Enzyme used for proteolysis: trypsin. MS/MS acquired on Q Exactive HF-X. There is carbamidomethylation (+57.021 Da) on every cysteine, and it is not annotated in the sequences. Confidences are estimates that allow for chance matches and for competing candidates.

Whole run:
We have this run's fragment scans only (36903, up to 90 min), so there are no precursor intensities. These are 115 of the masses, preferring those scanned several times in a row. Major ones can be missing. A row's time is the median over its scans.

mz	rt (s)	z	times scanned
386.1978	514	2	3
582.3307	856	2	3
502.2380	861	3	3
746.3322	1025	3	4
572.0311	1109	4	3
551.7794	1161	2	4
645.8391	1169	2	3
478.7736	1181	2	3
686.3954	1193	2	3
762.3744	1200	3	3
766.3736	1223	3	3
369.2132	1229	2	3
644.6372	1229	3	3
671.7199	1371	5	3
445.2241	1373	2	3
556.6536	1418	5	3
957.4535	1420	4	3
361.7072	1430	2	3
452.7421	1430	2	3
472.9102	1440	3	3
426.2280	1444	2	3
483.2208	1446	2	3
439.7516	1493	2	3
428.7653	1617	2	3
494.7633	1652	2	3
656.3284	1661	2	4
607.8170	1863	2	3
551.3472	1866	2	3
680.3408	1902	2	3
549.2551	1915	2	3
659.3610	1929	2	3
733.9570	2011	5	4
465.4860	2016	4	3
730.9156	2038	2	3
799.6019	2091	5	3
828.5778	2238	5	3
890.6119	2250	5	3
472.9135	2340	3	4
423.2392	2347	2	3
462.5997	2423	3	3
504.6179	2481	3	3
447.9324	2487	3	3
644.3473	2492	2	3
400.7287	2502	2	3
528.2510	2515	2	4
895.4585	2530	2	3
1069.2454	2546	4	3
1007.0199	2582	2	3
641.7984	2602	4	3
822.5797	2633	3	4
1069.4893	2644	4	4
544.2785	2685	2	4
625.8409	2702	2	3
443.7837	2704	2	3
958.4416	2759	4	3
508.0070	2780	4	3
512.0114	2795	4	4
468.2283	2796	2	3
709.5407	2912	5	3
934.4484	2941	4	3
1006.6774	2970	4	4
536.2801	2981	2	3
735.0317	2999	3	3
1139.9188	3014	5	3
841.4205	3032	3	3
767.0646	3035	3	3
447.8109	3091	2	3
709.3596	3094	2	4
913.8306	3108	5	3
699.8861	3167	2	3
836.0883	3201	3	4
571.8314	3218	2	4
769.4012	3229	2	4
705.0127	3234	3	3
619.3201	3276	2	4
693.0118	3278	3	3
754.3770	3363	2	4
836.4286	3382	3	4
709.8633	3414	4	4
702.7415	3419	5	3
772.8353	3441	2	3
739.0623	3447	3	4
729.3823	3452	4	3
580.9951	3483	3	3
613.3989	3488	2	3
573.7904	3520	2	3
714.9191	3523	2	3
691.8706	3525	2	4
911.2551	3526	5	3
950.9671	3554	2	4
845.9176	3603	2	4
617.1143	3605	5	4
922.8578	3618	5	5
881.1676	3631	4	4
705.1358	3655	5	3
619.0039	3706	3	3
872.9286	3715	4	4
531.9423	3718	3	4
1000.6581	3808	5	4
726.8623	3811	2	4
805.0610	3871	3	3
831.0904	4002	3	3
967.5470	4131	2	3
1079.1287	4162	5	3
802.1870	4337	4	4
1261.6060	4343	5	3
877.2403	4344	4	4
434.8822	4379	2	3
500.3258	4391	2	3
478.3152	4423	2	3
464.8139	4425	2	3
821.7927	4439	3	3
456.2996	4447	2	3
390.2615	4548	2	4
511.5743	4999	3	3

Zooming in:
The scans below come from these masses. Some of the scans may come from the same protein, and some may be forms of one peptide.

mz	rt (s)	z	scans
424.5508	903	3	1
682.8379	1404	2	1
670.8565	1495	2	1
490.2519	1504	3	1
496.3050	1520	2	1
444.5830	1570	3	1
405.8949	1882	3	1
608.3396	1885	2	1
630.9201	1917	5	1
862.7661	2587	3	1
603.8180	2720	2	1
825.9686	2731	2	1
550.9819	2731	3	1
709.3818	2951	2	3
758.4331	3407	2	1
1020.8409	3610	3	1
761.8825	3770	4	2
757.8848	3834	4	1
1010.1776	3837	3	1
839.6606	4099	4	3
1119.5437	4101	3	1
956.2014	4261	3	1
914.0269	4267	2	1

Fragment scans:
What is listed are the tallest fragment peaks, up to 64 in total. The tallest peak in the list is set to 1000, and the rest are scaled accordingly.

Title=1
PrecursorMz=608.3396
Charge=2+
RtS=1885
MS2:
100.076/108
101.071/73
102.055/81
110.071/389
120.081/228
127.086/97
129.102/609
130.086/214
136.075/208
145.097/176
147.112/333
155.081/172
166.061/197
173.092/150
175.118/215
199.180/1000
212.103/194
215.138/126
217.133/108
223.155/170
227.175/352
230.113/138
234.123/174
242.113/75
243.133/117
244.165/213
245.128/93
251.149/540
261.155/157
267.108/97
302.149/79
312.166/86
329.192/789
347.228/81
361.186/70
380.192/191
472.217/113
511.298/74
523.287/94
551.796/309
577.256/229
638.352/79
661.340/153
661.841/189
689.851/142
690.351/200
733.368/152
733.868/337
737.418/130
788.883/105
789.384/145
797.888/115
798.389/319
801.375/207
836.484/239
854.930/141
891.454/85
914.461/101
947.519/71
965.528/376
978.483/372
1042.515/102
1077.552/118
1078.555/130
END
Hits:
1. LHEVVSGFSLK 0.99
Fragment ions: 129.102 is y1-H2O; 251.149 is b2; 110.071 is imm H; 965.528 is y9; 147.112 is y1; 551.796 is y10++; 836.484 is y8; 120.081 is imm F; 130.086 is y1-NH3; 380.192 is b3; 223.155 is a2; 737.418 is y7; 102.055 is imm E; 347.228 is y3; 638.352 is y6; 947.519 is y9-H2O

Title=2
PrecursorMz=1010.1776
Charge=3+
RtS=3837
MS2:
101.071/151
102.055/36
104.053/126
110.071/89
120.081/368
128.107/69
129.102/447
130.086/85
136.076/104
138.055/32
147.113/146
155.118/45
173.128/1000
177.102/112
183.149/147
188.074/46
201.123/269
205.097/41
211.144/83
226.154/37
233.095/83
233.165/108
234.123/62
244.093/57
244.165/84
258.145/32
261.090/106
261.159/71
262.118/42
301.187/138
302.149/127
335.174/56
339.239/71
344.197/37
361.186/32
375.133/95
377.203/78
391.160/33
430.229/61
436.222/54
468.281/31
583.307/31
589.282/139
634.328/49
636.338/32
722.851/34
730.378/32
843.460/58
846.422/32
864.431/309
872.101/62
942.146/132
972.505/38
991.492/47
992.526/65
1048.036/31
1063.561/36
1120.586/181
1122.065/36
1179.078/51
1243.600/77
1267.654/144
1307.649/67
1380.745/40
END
Hits:
1. GFPIKEDFLEQSEQLFGAKPMSLTGMK 0.99
Fragment ions: 129.102 is y1-H2O; 120.081 is imm F; 864.431 is y8; 1120.586 is y11; 101.071 is imm Q; 147.113 is y1; 1267.654 is y12; 942.146 is y25+++; 302.149 is b3; 104.053 is imm M; 177.102 is a2; 130.086 is y1-NH3; 1243.600 is y22++; 339.239 is int(PIK); 1307.649 is y23++; 992.526 is y9; 335.174 is y3; 436.222 is y4; 1179.078 is y21++; 634.328 is y12++; 991.492 is y18++; 205.097 is b2; 1380.745 is y13; 1063.561 is y10; 102.055 is imm E; 636.338 is y6; 730.378 is int(PIKEDF); 846.422 is y8-H2O; 1048.036 is y19++; 583.307 is int(PIKED); 468.281 is int(PIKE)

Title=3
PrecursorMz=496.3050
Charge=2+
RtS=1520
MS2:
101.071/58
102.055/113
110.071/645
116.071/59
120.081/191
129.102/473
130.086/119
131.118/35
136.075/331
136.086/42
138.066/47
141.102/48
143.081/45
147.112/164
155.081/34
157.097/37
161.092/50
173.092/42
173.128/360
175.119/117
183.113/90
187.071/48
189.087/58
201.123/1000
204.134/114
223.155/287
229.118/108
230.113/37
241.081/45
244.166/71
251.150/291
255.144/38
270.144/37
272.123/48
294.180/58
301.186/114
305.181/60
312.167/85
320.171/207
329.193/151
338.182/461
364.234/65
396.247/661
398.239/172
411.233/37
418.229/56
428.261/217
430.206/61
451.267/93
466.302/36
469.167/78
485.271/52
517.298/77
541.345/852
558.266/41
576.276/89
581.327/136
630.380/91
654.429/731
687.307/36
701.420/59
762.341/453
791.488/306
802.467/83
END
Hits:
1. SIHIIVGPR 0.99
Fragment ions: 201.123 is b2; 541.345 is y5; 654.429 is y6; 396.247 is y7++; 110.071 is imm H; 129.102 is int(VG-CO); 338.182 is b3; 173.128 is a2; 791.488 is y7; 251.150 is int(IH); 223.155 is int(IH-CO); 428.261 is y4; 320.171 is b3-H2O; 329.193 is y3; 175.119 is y1; 451.267 is b4; 183.113 is b2-H2O; 312.167 is y3-NH3; 364.234 is int(IHI); 255.144 is y2-NH3; 157.097 is int(VG); 411.233 is y4-NH3; 155.081 is int(GP)

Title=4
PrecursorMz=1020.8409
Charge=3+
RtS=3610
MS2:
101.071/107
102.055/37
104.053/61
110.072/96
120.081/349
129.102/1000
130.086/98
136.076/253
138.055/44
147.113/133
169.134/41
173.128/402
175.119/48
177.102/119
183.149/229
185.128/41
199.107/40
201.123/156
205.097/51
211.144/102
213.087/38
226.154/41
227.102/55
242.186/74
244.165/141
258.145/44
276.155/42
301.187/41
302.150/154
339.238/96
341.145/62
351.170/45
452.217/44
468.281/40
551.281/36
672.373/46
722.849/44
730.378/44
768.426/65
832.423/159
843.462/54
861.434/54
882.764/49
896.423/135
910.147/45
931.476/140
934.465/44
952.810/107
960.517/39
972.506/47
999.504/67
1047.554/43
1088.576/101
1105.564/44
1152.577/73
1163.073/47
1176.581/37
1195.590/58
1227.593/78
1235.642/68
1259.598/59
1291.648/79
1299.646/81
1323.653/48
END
Compared with scan 2, the neutral mass is about 31.99 Da heavier. The peaks in common include that scan's b2, b3 and y1. Moved by the same mass, divided by the ion's charge: that scan's y8 to 896.423, y11 to 1152.577, y12 to 1299.646, y22++ to 1259.598, y23++ to 1323.653.
Hits:
1. GFPIKEDFLEQSEQLFGAKPM(+15.99)SLTGM(+15.99)K 0.99
Fragment ions: 129.102 is y1-H2O; 120.081 is imm F; 832.423 is y8-CH4SO; 302.150 is b3; 896.423 is y8; 147.113 is y1; 177.102 is a2; 952.810 is y25+++; 101.071 is imm Q; 1088.576 is y11-CH4SO; 130.086 is y1-NH3; 339.238 is int(PIK); 1299.646 is y12; 1291.648 is y23-CH4SO++; 1227.593 is y22-CH4SO++; 1152.577 is y11; 1235.642 is y12-CH4SO; 999.504 is prec-CH4SO+++; 104.053 is imm M; 1259.598 is y22++; 205.097 is b2; 1323.653 is y23++; 672.373 is b6; 351.170 is y3; 934.465 is b8; 730.378 is int(PIKEDF); 452.217 is y4; 1047.554 is b9; 468.281 is int(PIKE); 960.517 is y9-CH4SO; 102.055 is imm E

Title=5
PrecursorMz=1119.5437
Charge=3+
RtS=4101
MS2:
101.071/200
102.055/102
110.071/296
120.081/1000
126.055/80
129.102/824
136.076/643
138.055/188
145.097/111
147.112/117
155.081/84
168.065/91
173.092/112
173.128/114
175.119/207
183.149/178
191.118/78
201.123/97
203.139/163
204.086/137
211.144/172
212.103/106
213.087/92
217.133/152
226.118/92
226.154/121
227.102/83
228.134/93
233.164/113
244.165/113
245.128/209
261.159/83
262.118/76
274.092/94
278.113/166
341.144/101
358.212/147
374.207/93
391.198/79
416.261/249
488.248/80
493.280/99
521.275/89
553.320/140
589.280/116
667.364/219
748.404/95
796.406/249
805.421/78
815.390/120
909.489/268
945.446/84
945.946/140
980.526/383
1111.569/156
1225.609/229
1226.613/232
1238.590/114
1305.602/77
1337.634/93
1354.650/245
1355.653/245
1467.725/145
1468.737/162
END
Hits:
1. FPLYNLGFGNN(+0.98)LNYNFLENMALENHGLAR 0.45
2. FPLYNLGFGN(+0.98)NLNYNFLENMALENHGLAR 0.30
3. FPLYNLGFGNNLN(+0.98)YNFLENMALENHGLAR 0.10
4. FPLYNLGFGNNLNYN(+0.98)FLENMALENHGLAR 0.05
Same sequence; the site is what is uncertain.
Fragment ions, assuming the first: 120.081 is imm F; 136.076 is imm Y; 980.526 is y9; 110.071 is imm H; 909.489 is y8; 796.406 is y7; 416.261 is y4; 1354.650 is y12; 1355.653 is y12 13C; 1226.613 is y11 13C; 1225.609 is y11; 667.364 is y6; 245.128 is b2; 175.119 is y1; 183.149 is int(PL-CO); 211.144 is int(PL); 278.113 is int(YN); 1468.737 is y13 13C; 1111.569 is y10; 217.133 is a2; 358.212 is b3; 1467.725 is y13; 553.320 is y5; 1238.590 is b11; 233.164 is int(FL-CO); 102.055 is imm E; 493.280 is a4; 748.404 is b6; 374.207 is int(PLY); 228.134 is int(NL); 1337.634 is y12-NH3; 521.275 is b4; 261.159 is int(FL); 488.248 is int(PLYN); 391.198 is int(LYN); 805.421 is b7; 262.118 is int(NF)

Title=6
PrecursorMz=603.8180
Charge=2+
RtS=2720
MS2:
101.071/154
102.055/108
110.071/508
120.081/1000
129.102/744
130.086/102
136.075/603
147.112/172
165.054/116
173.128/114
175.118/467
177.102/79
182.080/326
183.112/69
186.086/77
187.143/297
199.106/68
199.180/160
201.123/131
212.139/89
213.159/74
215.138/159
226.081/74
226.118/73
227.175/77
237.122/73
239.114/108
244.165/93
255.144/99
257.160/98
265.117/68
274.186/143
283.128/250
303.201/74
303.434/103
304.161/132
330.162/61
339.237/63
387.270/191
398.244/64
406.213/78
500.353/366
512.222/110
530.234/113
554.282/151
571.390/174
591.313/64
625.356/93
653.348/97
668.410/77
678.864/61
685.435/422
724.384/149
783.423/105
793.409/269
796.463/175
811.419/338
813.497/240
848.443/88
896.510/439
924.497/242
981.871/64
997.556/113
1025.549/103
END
Hits:
1. RPWNVASLTY 0.99
Fragment ions: 136.075 is imm Y; 896.510 is a8; 811.419 is b7; 182.080 is y1; 793.409 is b7-H2O; 283.128 is y2; 924.497 is b8; 554.282 is b4; 724.384 is b6; 997.556 is a9; 783.423 is a7; 1025.549 is b9; 653.348 is b5; 625.356 is a5; 406.213 is b7++; 265.117 is y2-H2O

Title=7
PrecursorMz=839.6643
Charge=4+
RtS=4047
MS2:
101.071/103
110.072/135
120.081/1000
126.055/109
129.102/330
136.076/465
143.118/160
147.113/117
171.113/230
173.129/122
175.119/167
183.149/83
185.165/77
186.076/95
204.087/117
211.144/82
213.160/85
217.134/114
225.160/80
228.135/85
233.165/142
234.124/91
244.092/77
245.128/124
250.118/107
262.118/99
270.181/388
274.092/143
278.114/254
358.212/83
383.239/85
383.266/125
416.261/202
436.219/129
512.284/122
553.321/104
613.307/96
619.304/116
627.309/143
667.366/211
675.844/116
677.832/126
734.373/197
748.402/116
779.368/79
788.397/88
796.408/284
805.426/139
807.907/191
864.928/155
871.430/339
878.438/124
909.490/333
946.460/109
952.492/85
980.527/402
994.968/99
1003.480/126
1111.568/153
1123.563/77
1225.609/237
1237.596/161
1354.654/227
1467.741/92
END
Hits:
1. FPLYNLGFGNNLNYNFLENMALENHGLAR 0.98
Fragment ions: 120.081 is imm F; 136.076 is imm Y; 980.527 is y9; 909.490 is y8; 796.408 is y7; 278.114 is int(YN); 1225.609 is y11; 171.113 is int(LG); 1354.654 is y12; 667.366 is y6; 416.261 is y4; 734.373 is y13++; 807.907 is y14++; 175.119 is y1; 1237.596 is b11; 143.118 is int(LG-CO); 864.928 is y15++; 1111.568 is y10; 805.426 is b7; 110.072 is imm H; 1003.480 is y17++; 677.832 is y12++; 245.128 is b2; 748.402 is b6; 217.134 is a2; 946.460 is y16++; 250.118 is int(YN-CO); 553.321 is y5; 994.968 is y17-NH3++; 262.118 is int(NF); 613.307 is y11++; 1467.741 is y13; 234.124 is int(NF-CO); 788.397 is b7-NH3; 228.135 is int(NL); 952.492 is b8; 358.212 is b3; 183.149 is int(PL-CO); 211.144 is int(PL); 244.092 is int(EN); 1123.563 is b10

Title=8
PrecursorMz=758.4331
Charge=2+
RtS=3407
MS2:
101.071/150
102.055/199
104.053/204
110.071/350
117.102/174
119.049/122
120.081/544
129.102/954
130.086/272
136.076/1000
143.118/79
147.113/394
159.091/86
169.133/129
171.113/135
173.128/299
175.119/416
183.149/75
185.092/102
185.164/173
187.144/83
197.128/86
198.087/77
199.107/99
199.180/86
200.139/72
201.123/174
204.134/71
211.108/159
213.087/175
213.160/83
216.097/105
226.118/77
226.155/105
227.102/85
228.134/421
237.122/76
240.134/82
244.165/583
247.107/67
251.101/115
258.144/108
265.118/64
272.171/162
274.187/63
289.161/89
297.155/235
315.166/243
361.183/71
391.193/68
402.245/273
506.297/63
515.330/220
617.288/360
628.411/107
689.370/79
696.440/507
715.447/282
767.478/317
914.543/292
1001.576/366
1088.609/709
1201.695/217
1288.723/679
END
Hits:
1. VQSLSSFAPITLPR 0.99
Fragment ions: 1088.609 is y10; 1288.723 is y12; 120.081 is imm F; 696.440 is y6; 228.134 is b2; 175.119 is y1; 1001.576 is y9; 767.478 is y7; 914.543 is y8; 315.166 is b3; 297.155 is b3-H2O; 1201.695 is y11; 272.171 is y2; 211.108 is b2-NH3; 101.071 is imm Q; 200.139 is a2

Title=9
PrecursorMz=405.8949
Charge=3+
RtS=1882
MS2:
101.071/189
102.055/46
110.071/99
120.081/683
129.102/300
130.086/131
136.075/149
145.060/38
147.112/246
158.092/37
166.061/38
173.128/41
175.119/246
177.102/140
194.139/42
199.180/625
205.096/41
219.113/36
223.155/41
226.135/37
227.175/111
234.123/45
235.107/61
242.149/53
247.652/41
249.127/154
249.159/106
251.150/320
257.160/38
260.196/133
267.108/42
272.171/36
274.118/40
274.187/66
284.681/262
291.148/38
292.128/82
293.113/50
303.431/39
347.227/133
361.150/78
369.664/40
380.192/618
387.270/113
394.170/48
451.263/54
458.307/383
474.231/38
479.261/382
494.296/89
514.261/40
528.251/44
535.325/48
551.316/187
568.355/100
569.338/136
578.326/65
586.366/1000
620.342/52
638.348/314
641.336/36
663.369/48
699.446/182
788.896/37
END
Same neutral mass as scan 1, in a different charge state and at about the same time. The peaks in common include that scan's b2, b3, y1, y3 and y6.
Hits:
1. LHEVVSGFSLK 0.99
Fragment ions: 120.081 is imm F; 380.192 is b3; 479.261 is b4; 251.150 is b2; 638.348 is y6; 129.102 is y1-H2O; 147.112 is y1; 551.316 is y5; 260.196 is y2; 347.227 is y3; 130.086 is y1-NH3; 110.071 is imm H; 494.296 is y4; 292.128 is int(SGF); 578.326 is b5; 451.263 is a4; 620.342 is y6-H2O; 102.055 is imm E; 247.652 is y4++; 223.155 is a2; 274.118 is int(SGF-H2O)

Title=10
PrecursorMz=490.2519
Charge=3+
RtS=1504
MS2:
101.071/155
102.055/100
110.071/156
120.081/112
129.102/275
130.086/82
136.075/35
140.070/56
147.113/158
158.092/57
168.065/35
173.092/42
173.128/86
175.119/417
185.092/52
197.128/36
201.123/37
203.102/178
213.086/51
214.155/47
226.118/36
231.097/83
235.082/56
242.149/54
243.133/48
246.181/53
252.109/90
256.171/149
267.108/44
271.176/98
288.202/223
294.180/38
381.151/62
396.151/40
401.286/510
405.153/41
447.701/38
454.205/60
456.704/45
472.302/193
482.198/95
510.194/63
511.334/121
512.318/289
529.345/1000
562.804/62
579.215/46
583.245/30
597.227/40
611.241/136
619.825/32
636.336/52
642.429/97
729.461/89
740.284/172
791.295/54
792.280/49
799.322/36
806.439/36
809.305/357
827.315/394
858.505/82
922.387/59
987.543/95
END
Hits:
1. TENHEESIQILR 0.99
Fragment ions: 529.345 is y4; 401.286 is y3; 175.119 is y1; 827.315 is b7; 809.305 is b7-H2O; 512.318 is y4-NH3; 288.202 is y2; 203.102 is a2; 740.284 is b6; 110.071 is imm H; 101.071 is imm Q; 611.241 is b5; 511.334 is y4-H2O; 102.055 is imm E; 271.176 is y2-NH3; 642.429 is y5; 482.198 is b4; 987.543 is y8; 252.109 is int(NH); 729.461 is y6; 173.128 is int(SI-CO); 231.097 is b2; 858.505 is y7; 510.194 is int(ENHE); 381.151 is int(ENH); 562.804 is y9++; 454.205 is a4; 922.387 is b8-H2O; 158.092 is y1-NH3; 242.149 is int(IQ); 213.086 is b2-H2O; 214.155 is int(IQ-CO); 267.108 is int(HE); 405.153 is b7-H2O++; 396.151 is int(HEE); 201.123 is int(SI); 799.322 is a7; 619.825 is y10++; 583.245 is a5

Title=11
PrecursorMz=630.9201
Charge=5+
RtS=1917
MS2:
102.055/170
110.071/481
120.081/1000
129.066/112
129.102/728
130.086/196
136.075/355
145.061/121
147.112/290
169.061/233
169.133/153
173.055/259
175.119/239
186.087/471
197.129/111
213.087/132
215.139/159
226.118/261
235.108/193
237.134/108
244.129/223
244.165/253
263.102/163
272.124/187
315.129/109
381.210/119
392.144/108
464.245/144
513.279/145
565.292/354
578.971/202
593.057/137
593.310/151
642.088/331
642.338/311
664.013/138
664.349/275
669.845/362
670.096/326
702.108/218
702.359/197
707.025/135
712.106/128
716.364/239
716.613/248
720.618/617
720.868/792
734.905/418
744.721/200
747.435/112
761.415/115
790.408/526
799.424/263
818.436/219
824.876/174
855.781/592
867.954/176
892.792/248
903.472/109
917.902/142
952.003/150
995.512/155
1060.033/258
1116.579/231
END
Hits:
1. DGVGQEPVHLESPAHEHRFPLGPVTSTTR 0.99
Fragment ions: 120.081 is imm F; 855.781 is y23+++; 790.408 is y21+++; 110.071 is imm H; 186.087 is int(GQ); 734.905 is y13++; 565.292 is y5; 664.349 is y18+++ 13C; 799.424 is y14++; 173.055 is b2; 1060.033 is y19++; 175.119 is y1; 1116.579 is y20++; 244.129 is a3; 818.436 is y8; 578.971 is y15+++; 744.721 is y20+++; 272.124 is b3; 867.954 is y15++; 102.055 is imm E; 995.512 is y18++; 169.133 is int(PV-CO); 952.003 is y17++; 464.245 is y4; 664.013 is y18+++; 707.025 is y19+++; 145.061 is a2; 381.210 is y7++; 761.415 is y7; 197.129 is int(PV); 315.129 is int(GQE); 903.472 is y16++; 237.134 is int(VH)

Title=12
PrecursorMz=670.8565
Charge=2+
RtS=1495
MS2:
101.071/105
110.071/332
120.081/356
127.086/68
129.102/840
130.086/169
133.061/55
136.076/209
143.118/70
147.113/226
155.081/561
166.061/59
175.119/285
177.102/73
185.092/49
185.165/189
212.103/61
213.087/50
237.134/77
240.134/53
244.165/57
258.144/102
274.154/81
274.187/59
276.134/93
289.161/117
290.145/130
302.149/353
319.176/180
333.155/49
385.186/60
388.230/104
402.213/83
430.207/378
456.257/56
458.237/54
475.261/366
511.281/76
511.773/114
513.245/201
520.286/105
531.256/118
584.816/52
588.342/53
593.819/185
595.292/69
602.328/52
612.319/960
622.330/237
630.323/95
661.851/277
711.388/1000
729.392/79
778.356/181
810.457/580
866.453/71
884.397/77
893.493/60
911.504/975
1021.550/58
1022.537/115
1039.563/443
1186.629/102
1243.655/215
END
Hits:
1. PGFQTVVHSVNR 0.99
Fragment ions: 711.388 is y6; 911.504 is y8; 612.319 is y5; 810.457 is y7; 155.081 is b2; 1039.563 is y9; 430.207 is b4; 475.261 is y4; 120.081 is imm F; 302.149 is b3; 110.071 is imm H; 175.119 is y1; 661.851 is prec-H2O++; 622.330 is y11++; 1243.655 is y11; 513.245 is b5-H2O; 593.819 is y10++; 531.256 is b5; 289.161 is y2; 1022.537 is y9-NH3; 511.773 is y9-NH3++; 520.286 is y9++; 101.071 is imm Q; 388.230 is y3; 1186.629 is y10; 630.323 is b6; 276.134 is int(FQ); 402.213 is a4; 274.154 is a3; 729.392 is b7; 237.134 is int(VH); 511.281 is y9-H2O++; 866.453 is b8; 595.292 is y5-NH3; 127.086 is a2; 893.493 is y8-H2O; 1021.550 is y9-H2O; 456.257 is y8++; 458.237 is y4-NH3; 602.328 is a6; 584.816 is y10-H2O++; 333.155 is int(GFQ)

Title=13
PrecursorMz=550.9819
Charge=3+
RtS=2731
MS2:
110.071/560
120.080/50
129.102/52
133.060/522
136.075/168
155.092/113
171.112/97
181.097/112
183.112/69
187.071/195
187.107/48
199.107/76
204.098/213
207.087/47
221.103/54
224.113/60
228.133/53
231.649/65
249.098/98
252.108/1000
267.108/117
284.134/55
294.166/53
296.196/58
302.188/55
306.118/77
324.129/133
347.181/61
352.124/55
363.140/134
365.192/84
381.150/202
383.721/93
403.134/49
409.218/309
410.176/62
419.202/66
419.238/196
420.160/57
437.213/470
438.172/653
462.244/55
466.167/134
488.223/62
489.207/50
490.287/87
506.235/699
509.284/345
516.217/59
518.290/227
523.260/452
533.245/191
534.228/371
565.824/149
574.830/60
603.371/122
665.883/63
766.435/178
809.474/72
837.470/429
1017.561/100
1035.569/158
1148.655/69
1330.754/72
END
Hits:
1. RHPVLYAPTILSVAN 0.99
Fragment ions: 110.071 is imm H; 133.060 is y1; 837.470 is b7; 509.284 is b9-H2O++; 518.290 is b9++; 204.098 is y2; 419.238 is b7++; 187.071 is y2-NH3; 766.435 is b6; 136.075 is imm Y; 1035.569 is b9; 565.824 is b10-H2O++; 603.371 is b5; 1017.561 is b9-H2O; 383.721 is b6++; 490.287 is b4; 1330.754 is b12-H2O; 809.474 is a7; 1148.655 is b10; 665.883 is b12-H2O++; 574.830 is b10++; 302.188 is b5++; 294.166 is b2; 187.107 is b3-H2O++

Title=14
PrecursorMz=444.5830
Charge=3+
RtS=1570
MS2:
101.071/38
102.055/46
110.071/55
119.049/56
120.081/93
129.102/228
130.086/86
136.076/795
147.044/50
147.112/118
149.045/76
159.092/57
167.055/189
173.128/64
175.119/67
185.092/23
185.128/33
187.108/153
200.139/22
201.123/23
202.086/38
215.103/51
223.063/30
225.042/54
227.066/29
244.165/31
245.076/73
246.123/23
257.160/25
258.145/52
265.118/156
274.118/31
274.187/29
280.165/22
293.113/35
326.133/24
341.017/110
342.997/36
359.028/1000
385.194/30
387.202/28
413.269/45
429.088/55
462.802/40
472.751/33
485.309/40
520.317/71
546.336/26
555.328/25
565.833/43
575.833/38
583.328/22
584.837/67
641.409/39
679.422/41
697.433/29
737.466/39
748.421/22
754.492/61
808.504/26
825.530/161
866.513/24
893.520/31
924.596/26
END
Hits:
1. YEDVALRPLQK 0.99
Fragment ions: 136.076 is imm Y; 129.102 is y1-H2O; 825.530 is y7; 265.118 is a2; 147.112 is y1; 130.086 is y1-NH3; 520.317 is y9++; 584.837 is y10++; 754.492 is y6; 258.145 is y2-NH3; 102.055 is imm E; 413.269 is y7++; 462.802 is y8++; 485.309 is y4; 641.409 is y5; 737.466 is y6-NH3; 101.071 is imm Q; 575.833 is y10-H2O++; 293.113 is b2; 924.596 is y8; 808.504 is y7-NH3; 257.160 is y2-H2O

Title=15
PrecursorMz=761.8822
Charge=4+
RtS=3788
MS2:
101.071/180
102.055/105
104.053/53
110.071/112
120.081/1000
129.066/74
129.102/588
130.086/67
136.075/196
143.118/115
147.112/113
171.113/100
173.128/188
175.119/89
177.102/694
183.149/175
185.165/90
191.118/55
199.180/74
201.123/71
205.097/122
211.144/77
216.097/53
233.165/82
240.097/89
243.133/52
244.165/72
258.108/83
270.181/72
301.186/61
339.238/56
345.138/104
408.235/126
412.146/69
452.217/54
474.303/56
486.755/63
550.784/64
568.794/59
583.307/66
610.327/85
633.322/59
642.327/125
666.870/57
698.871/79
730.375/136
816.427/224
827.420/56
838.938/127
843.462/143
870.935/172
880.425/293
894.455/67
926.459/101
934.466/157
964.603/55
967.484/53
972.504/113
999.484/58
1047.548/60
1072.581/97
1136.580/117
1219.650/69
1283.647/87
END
Against scan 4, the neutral mass is about 16.00 Da lighter. The peaks in common include that scan's b2, b8, b9, y1 and y4. Shifted by that mass: scan 4's y8 to 880.425, y11 to 1136.580, y12 to 1283.647.
Hits:
1. GFPIKEDFLEQSEQLFGAKPMSLTGM(+15.99)K 0.80
2. GFPIKEDFLEQSEQLFGAKPM(+15.99)SLTGMK 0.10
Same sequence; the site is what is uncertain.
Fragment ions, assuming the first: 120.081 is imm F; 177.102 is a2; 129.102 is y1-H2O; 880.425 is y8; 816.427 is y8-CH4SO; 173.128 is int(SL-CO); 101.071 is imm Q; 183.149 is int(PI-CO); 870.935 is y16++; 934.466 is b8; 730.375 is int(PIKEDF); 838.938 is y16-CH4SO++; 642.327 is y12++; 205.097 is b2; 1136.580 is y11; 147.112 is y1; 102.055 is imm E; 345.138 is int(EQS); 926.459 is y17-NH3++; 1072.581 is y11-CH4SO; 240.097 is int(EQ-H2O); 1283.647 is y12; 610.327 is y12-CH4SO++; 258.108 is int(EQ); 698.871 is y13++; 211.144 is int(PI); 129.066 is int(GA); 201.123 is int(SL); 1219.650 is y12-CH4SO; 130.086 is y1-NH3; 583.307 is int(PIKED); 1047.548 is b9; 633.322 is y12-H2O++; 568.794 is y11++; 999.484 is y18++; 666.870 is y13-CH4SO++; 827.420 is y15++; 339.238 is int(PIK); 452.217 is y4; 104.053 is imm M; 216.097 is int(QS); 967.484 is y18-CH4SO++; 243.133 is int(LE)

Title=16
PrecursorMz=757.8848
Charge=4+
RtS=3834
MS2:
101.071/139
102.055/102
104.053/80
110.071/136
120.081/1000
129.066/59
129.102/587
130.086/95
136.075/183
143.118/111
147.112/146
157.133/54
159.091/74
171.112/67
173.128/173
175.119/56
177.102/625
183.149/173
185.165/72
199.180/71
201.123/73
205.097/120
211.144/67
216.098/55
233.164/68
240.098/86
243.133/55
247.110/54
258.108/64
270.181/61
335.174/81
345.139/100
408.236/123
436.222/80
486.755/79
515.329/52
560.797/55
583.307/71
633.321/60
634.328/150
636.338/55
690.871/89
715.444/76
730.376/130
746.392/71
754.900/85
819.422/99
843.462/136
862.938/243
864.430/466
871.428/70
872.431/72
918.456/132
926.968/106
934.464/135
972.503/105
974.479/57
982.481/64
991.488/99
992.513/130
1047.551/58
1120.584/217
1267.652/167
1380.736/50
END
The same neutral mass as scan 2, at another charge and at about the same time. Recurring here: scan 2's y4, y6, y8, y11, y12, y12++, y13 and y18++.
Hits:
1. GFPIKEDFLEQSEQLFGAKPMSLTGMK 0.99
Fragment ions: 120.081 is imm F; 177.102 is a2; 129.102 is y1-H2O; 864.430 is y8; 862.938 is y16++; 1120.584 is y11; 183.149 is int(PI-CO); 173.128 is int(SL-CO); 1267.652 is y12; 634.328 is y12++; 147.112 is y1; 101.071 is imm Q; 934.464 is b8; 918.456 is y17-NH3++; 730.376 is int(PIKEDF); 205.097 is b2; 926.968 is y17++; 102.055 is imm E; 345.139 is int(EQS); 991.488 is y18++; 819.422 is y15++; 130.086 is y1-NH3; 690.871 is y13++; 240.098 is int(EQ-H2O); 754.900 is y14++; 335.174 is y3; 436.222 is y4; 104.053 is imm M; 201.123 is int(SL); 872.431 is b15-H2O++; 746.392 is y14-NH3++; 583.307 is int(PIKED); 211.144 is int(PI); 258.108 is int(EQ); 982.481 is y18-H2O++; 129.066 is int(GA); 1047.551 is b9; 974.479 is b17-H2O++; 216.098 is int(QS); 560.797 is y11++; 243.133 is int(LE); 636.338 is y6; 1380.736 is y13

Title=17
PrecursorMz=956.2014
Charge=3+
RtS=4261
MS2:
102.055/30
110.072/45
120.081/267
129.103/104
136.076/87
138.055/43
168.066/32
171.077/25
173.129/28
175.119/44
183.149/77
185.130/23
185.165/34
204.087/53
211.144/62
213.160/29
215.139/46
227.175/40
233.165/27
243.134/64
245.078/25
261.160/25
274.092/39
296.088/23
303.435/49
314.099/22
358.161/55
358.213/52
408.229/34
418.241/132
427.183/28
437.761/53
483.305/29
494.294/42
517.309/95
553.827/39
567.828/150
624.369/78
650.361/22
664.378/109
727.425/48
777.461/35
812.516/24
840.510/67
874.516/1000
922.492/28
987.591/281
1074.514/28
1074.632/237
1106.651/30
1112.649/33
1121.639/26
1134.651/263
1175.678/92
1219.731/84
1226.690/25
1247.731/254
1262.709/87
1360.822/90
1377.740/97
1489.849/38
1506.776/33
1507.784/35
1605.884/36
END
Hits:
1. IVNRPFLFFILEDSTSLPLFVGSVR 0.99
Fragment ions: 874.516 is y8; 120.081 is imm F; 1134.651 is b9; 1247.731 is b10; 1074.632 is y10; 567.828 is b9++; 418.241 is y4; 664.378 is y6; 1377.740 is y13; 517.309 is y5; 1175.678 is y11; 1360.822 is b11; 1262.709 is y12; 1219.731 is a10; 624.369 is b10++; 183.149 is int(LP-CO); 840.510 is b7; 243.134 is int(LE); 211.144 is int(LP); 358.161 is int(LED); 437.761 is y8++; 358.213 is int(PFL); 727.425 is b6; 215.139 is int(LE-CO); 175.119 is y1; 494.294 is b8++; 227.175 is int(IL); 1489.849 is b12; 1507.784 is y14 13C; 777.461 is y7; 408.229 is int(FLF); 185.165 is a2; 1506.776 is y14; 1106.651 is a9; 102.055 is imm E; 213.160 is b2; 483.305 is b4; 233.165 is int(FL-CO); 261.160 is int(FL); 245.078 is int(ED); 812.516 is a7

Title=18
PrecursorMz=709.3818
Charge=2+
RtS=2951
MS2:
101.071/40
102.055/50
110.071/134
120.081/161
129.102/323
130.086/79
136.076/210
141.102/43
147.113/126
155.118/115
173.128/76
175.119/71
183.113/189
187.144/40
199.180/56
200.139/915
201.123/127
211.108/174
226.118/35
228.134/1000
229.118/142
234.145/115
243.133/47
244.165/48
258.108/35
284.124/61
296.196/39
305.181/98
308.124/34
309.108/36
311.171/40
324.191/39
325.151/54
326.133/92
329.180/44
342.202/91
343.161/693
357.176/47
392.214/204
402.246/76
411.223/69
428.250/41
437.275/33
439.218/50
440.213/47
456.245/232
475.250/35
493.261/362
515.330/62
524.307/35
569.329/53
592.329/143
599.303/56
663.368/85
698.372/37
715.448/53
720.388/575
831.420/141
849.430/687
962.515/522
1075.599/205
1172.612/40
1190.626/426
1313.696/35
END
Hits:
1. NLDLLEGAVTSASK 0.99
Fragment ions: 228.134 is b2; 200.139 is a2; 343.161 is b3; 849.430 is y9; 720.388 is y8; 962.515 is y10; 1190.626 is y12; 493.261 is y5; 129.102 is y1-H2O; 456.245 is b4; 1075.599 is y11; 392.214 is y4; 183.113 is int(VT-H2O); 211.108 is b2-NH3; 592.329 is y6; 229.118 is int(LD); 831.420 is y9-H2O; 201.123 is int(VT); 147.113 is y1; 234.145 is y2; 305.181 is y3; 326.133 is b3-NH3; 342.202 is int(LDL); 663.368 is y7; 130.086 is y1-NH3; 173.128 is int(VT-CO); 325.151 is b3-H2O; 569.329 is b5; 439.218 is b4-NH3; 102.055 is imm E; 243.133 is int(LE); 357.176 is int(EGAV); 329.180 is int(GAVT); 428.250 is a4; 1172.612 is y12-H2O; 698.372 is b6; 258.108 is int(EGA); 475.250 is y5-H2O

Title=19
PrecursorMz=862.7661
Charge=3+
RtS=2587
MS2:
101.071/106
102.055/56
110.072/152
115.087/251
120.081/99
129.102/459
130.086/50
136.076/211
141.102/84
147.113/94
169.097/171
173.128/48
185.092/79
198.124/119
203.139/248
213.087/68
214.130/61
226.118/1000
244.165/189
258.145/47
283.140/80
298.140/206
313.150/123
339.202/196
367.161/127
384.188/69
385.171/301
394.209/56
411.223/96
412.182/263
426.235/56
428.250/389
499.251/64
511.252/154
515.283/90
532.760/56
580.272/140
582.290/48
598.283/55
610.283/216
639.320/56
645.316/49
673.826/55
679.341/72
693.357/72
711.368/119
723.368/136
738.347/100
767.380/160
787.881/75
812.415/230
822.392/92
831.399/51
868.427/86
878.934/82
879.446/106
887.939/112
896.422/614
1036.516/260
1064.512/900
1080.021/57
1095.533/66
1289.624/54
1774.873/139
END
Hits:
1. GRPQEAGAEPAPQGEVSLPAESPQLA 0.99
Fragment ions: 226.118 is int(PQ); 1064.512 is b11; 896.422 is b9; 428.250 is y4; 385.171 is int(PAES); 412.182 is int(PQGE); 1036.516 is a11; 203.139 is y2; 812.415 is y8; 610.283 is int(PAESPQ); 298.140 is int(AEP); 339.202 is int(PQL); 169.097 is int(PA); 767.380 is b8; 511.252 is int(PQGEV); 580.272 is int(PAPQGE); 1774.873 is b18; 313.150 is int(SPQ); 198.124 is int(PQ-CO); 887.939 is b18++; 101.071 is imm Q; 738.347 is b15++; 411.223 is y4-NH3; 822.392 is b17-H2O++; 515.283 is y5; 868.427 is a9; 141.102 is int(PA-CO); 878.934 is b18-H2O++; 283.140 is int(PQG); 185.092 is int(SP); 787.881 is b16++; 214.130 is b2; 1080.021 is b22++; 394.209 is int(PAPQ); 102.055 is imm E; 426.235 is int(SPQL); 639.320 is b6; 532.760 is b11++; 598.283 is int(PQGEVS); 673.826 is b14++; 1289.624 is b13; 831.399 is b17++; 645.316 is b13++

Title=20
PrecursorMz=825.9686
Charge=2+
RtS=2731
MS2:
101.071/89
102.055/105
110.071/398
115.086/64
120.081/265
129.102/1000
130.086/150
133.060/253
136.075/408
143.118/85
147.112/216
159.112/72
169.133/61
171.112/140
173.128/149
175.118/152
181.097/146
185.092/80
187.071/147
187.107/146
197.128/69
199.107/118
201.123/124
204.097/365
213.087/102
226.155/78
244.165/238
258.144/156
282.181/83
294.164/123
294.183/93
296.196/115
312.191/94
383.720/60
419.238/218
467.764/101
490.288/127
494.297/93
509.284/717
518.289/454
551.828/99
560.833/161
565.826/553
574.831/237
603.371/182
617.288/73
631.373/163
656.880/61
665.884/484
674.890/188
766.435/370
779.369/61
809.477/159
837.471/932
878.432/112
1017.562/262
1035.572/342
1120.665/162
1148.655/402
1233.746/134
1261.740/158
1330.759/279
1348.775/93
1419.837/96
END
The same neutral mass as scan 13, in a different charge state and at about the same time. Shared peaks include that scan's b7, b7++, b9, b9++, b10, b10++, y1 and y2.
Hits:
1. RHPVLYAPTILSVAN 0.99
Fragment ions: 837.471 is b7; 509.284 is b9-H2O++; 565.826 is b10-H2O++; 665.884 is b12-H2O++; 518.289 is b9++; 136.075 is imm Y; 1148.655 is b10; 110.071 is imm H; 766.435 is b6; 204.097 is y2; 1035.572 is b9; 1330.759 is b12-H2O; 1017.562 is b9-H2O; 133.060 is y1; 574.831 is b10++; 419.238 is b7++; 674.890 is b12++; 603.371 is b5; 631.373 is b11++; 1120.665 is a10; 809.477 is a7; 1261.740 is b11; 258.144 is int(SVA); 173.128 is int(LS-CO); 187.071 is y2-NH3; 181.097 is int(PT-H2O); 187.107 is int(SV); 171.112 is int(VA); 1233.746 is a11; 490.288 is b4; 201.123 is int(LS); 294.164 is b2; 199.107 is int(PT); 467.764 is b8++; 312.191 is int(PTI); 1348.775 is b12; 294.183 is int(PTI-H2O); 143.118 is int(VA-CO); 159.112 is int(SV-CO); 197.128 is int(PV); 169.133 is int(PV-CO)

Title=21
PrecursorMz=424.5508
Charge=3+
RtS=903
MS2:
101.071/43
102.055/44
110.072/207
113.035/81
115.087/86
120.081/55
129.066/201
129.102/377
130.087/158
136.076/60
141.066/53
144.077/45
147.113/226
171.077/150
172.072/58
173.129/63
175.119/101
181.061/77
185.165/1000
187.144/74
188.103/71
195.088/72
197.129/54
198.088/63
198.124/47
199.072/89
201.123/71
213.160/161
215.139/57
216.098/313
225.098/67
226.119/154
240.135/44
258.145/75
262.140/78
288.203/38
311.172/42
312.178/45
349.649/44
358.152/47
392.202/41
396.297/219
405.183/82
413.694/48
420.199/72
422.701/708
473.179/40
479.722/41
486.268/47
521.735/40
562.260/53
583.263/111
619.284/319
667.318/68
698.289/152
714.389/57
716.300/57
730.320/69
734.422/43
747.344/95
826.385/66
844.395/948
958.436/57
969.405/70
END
Hits:
1. VITNPQGHYDK 0.99
Fragment ions: 185.165 is a2; 844.395 is y7; 422.701 is y7++; 129.102 is y1-H2O; 619.284 is y5; 216.098 is int(TN); 147.113 is y1; 110.072 is imm H; 213.160 is b2; 130.087 is y1-NH3; 226.119 is int(PQ); 698.289 is int(PQGHYD); 583.263 is int(PQGHY); 747.344 is y6; 262.140 is y2; 187.144 is int(IT-CO); 195.088 is int(GH); 420.199 is int(PQGH); 188.103 is int(TN-CO); 730.320 is y6-NH3; 826.385 is y7-H2O; 198.088 is int(TN-H2O); 136.076 is imm Y; 215.139 is int(IT); 958.436 is y8; 197.129 is int(IT-H2O); 562.260 is y4; 413.694 is y7-H2O++; 358.152 is int(GHY); 198.124 is int(PQ-CO); 101.071 is imm Q; 479.722 is y8++; 473.179 is int(GHYD); 521.735 is y9-NH3++

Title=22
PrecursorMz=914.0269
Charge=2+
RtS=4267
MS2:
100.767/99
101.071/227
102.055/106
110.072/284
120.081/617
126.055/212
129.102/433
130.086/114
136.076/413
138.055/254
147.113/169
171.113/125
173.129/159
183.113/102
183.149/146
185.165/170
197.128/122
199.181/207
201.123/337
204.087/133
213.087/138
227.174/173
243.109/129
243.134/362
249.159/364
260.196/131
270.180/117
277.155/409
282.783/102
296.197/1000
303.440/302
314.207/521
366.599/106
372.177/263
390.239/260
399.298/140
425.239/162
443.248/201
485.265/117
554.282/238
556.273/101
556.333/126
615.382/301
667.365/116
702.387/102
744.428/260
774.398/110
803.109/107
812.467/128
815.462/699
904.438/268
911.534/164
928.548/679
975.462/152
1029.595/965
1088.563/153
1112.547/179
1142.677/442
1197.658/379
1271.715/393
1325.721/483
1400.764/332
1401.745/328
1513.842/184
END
Hits:
1. LSLLEELTLAENQLLK 0.99
Fragment ions: 296.197 is b3-H2O; 1029.595 is y9; 815.462 is y7; 928.548 is y8; 314.207 is b3; 1142.677 is y10; 129.102 is y1-H2O; 1271.715 is y11; 243.134 is int(LE); 201.123 is b2; 1400.764 is y12; 615.382 is y5; 372.177 is int(LEE); 744.428 is y6; 101.071 is imm Q; 199.181 is int(LL-CO); 443.248 is int(SLLE); 1513.842 is y13; 227.174 is int(LL); 147.113 is y1; 173.129 is a2; 260.196 is y2; 243.109 is int(NQ); 556.333 is b5; 667.365 is b6-H2O; 130.086 is y1-NH3; 102.055 is imm E; 183.113 is b2-H2O

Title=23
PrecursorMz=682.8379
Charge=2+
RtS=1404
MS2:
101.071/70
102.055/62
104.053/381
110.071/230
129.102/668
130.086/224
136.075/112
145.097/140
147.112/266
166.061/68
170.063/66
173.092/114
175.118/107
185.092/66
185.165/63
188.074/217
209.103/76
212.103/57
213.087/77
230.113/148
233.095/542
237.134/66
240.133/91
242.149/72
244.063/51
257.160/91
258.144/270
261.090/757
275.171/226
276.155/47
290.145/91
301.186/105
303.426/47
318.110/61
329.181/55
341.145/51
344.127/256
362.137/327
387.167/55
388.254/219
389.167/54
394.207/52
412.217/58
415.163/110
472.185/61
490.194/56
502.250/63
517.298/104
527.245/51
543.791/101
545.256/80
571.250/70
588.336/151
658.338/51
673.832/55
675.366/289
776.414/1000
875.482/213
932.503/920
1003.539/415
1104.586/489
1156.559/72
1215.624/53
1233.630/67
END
Hits:
1. METAGVTSAEIQK 0.99
Fragment ions: 776.414 is y7; 932.503 is y9; 261.090 is b2; 129.102 is y1-H2O; 233.095 is a2; 1104.586 is y11; 1003.539 is y10; 104.053 is imm M; 362.137 is b3; 675.366 is y6; 258.144 is y2-NH3; 147.112 is y1; 344.127 is b3-H2O; 275.171 is y2; 130.086 is y1-NH3; 388.254 is y3; 875.482 is y8; 588.336 is y5; 230.113 is int(TAG); 145.097 is int(TA-CO); 173.092 is int(TA); 415.163 is b4-H2O; 517.298 is y4; 543.791 is y11-H2O++; 257.160 is y2-H2O; 242.149 is int(IQ); 571.250 is b6-H2O; 101.071 is imm Q; 1233.630 is y12; 102.055 is imm E; 472.185 is b5-H2O; 212.103 is int(TAG-H2O); 490.194 is b5; 329.181 is y6-H2O++; 673.832 is prec-H2O++; 389.167 is int(TSAE); 1215.624 is y12-H2O; 658.338 is y6-NH3

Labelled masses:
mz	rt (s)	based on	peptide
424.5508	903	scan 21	VITNPQGHYDK
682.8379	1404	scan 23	METAGVTSAEIQK
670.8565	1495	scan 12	PGFQTVVHSVNR
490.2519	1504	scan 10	TENHEESIQILR
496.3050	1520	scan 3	SIHIIVGPR
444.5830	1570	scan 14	YEDVALRPLQK
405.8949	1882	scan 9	LHEVVSGFSLK
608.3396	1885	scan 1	LHEVVSGFSLK
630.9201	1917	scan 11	DGVGQEPVHLESPAHEHRFPLGPVTSTTR
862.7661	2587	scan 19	GRPQEAGAEPAPQGEVSLPAESPQLA
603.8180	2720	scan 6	RPWNVASLTY
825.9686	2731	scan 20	RHPVLYAPTILSVAN
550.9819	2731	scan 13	RHPVLYAPTILSVAN
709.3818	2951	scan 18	NLDLLEGAVTSASK
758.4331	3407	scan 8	VQSLSSFAPITLPR
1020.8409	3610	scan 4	GFPIKEDFLEQSEQLFGAKPM(+15.99)SLTGM(+15.99)K
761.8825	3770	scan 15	GFPIKEDFLEQSEQLFGAKPMSLTGM(+15.99)K (site uncertain)
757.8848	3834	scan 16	GFPIKEDFLEQSEQLFGAKPMSLTGMK
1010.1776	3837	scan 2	GFPIKEDFLEQSEQLFGAKPMSLTGMK
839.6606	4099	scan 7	FPLYNLGFGNNLNYNFLENMALENHGLAR
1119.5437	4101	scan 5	FPLYNLGFGNN(+0.98)LNYNFLENMALENHGLAR (site uncertain)
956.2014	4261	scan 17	IVNRPFLFFILEDSTSLPLFVGSVR
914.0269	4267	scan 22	LSLLEELTLAENQLLK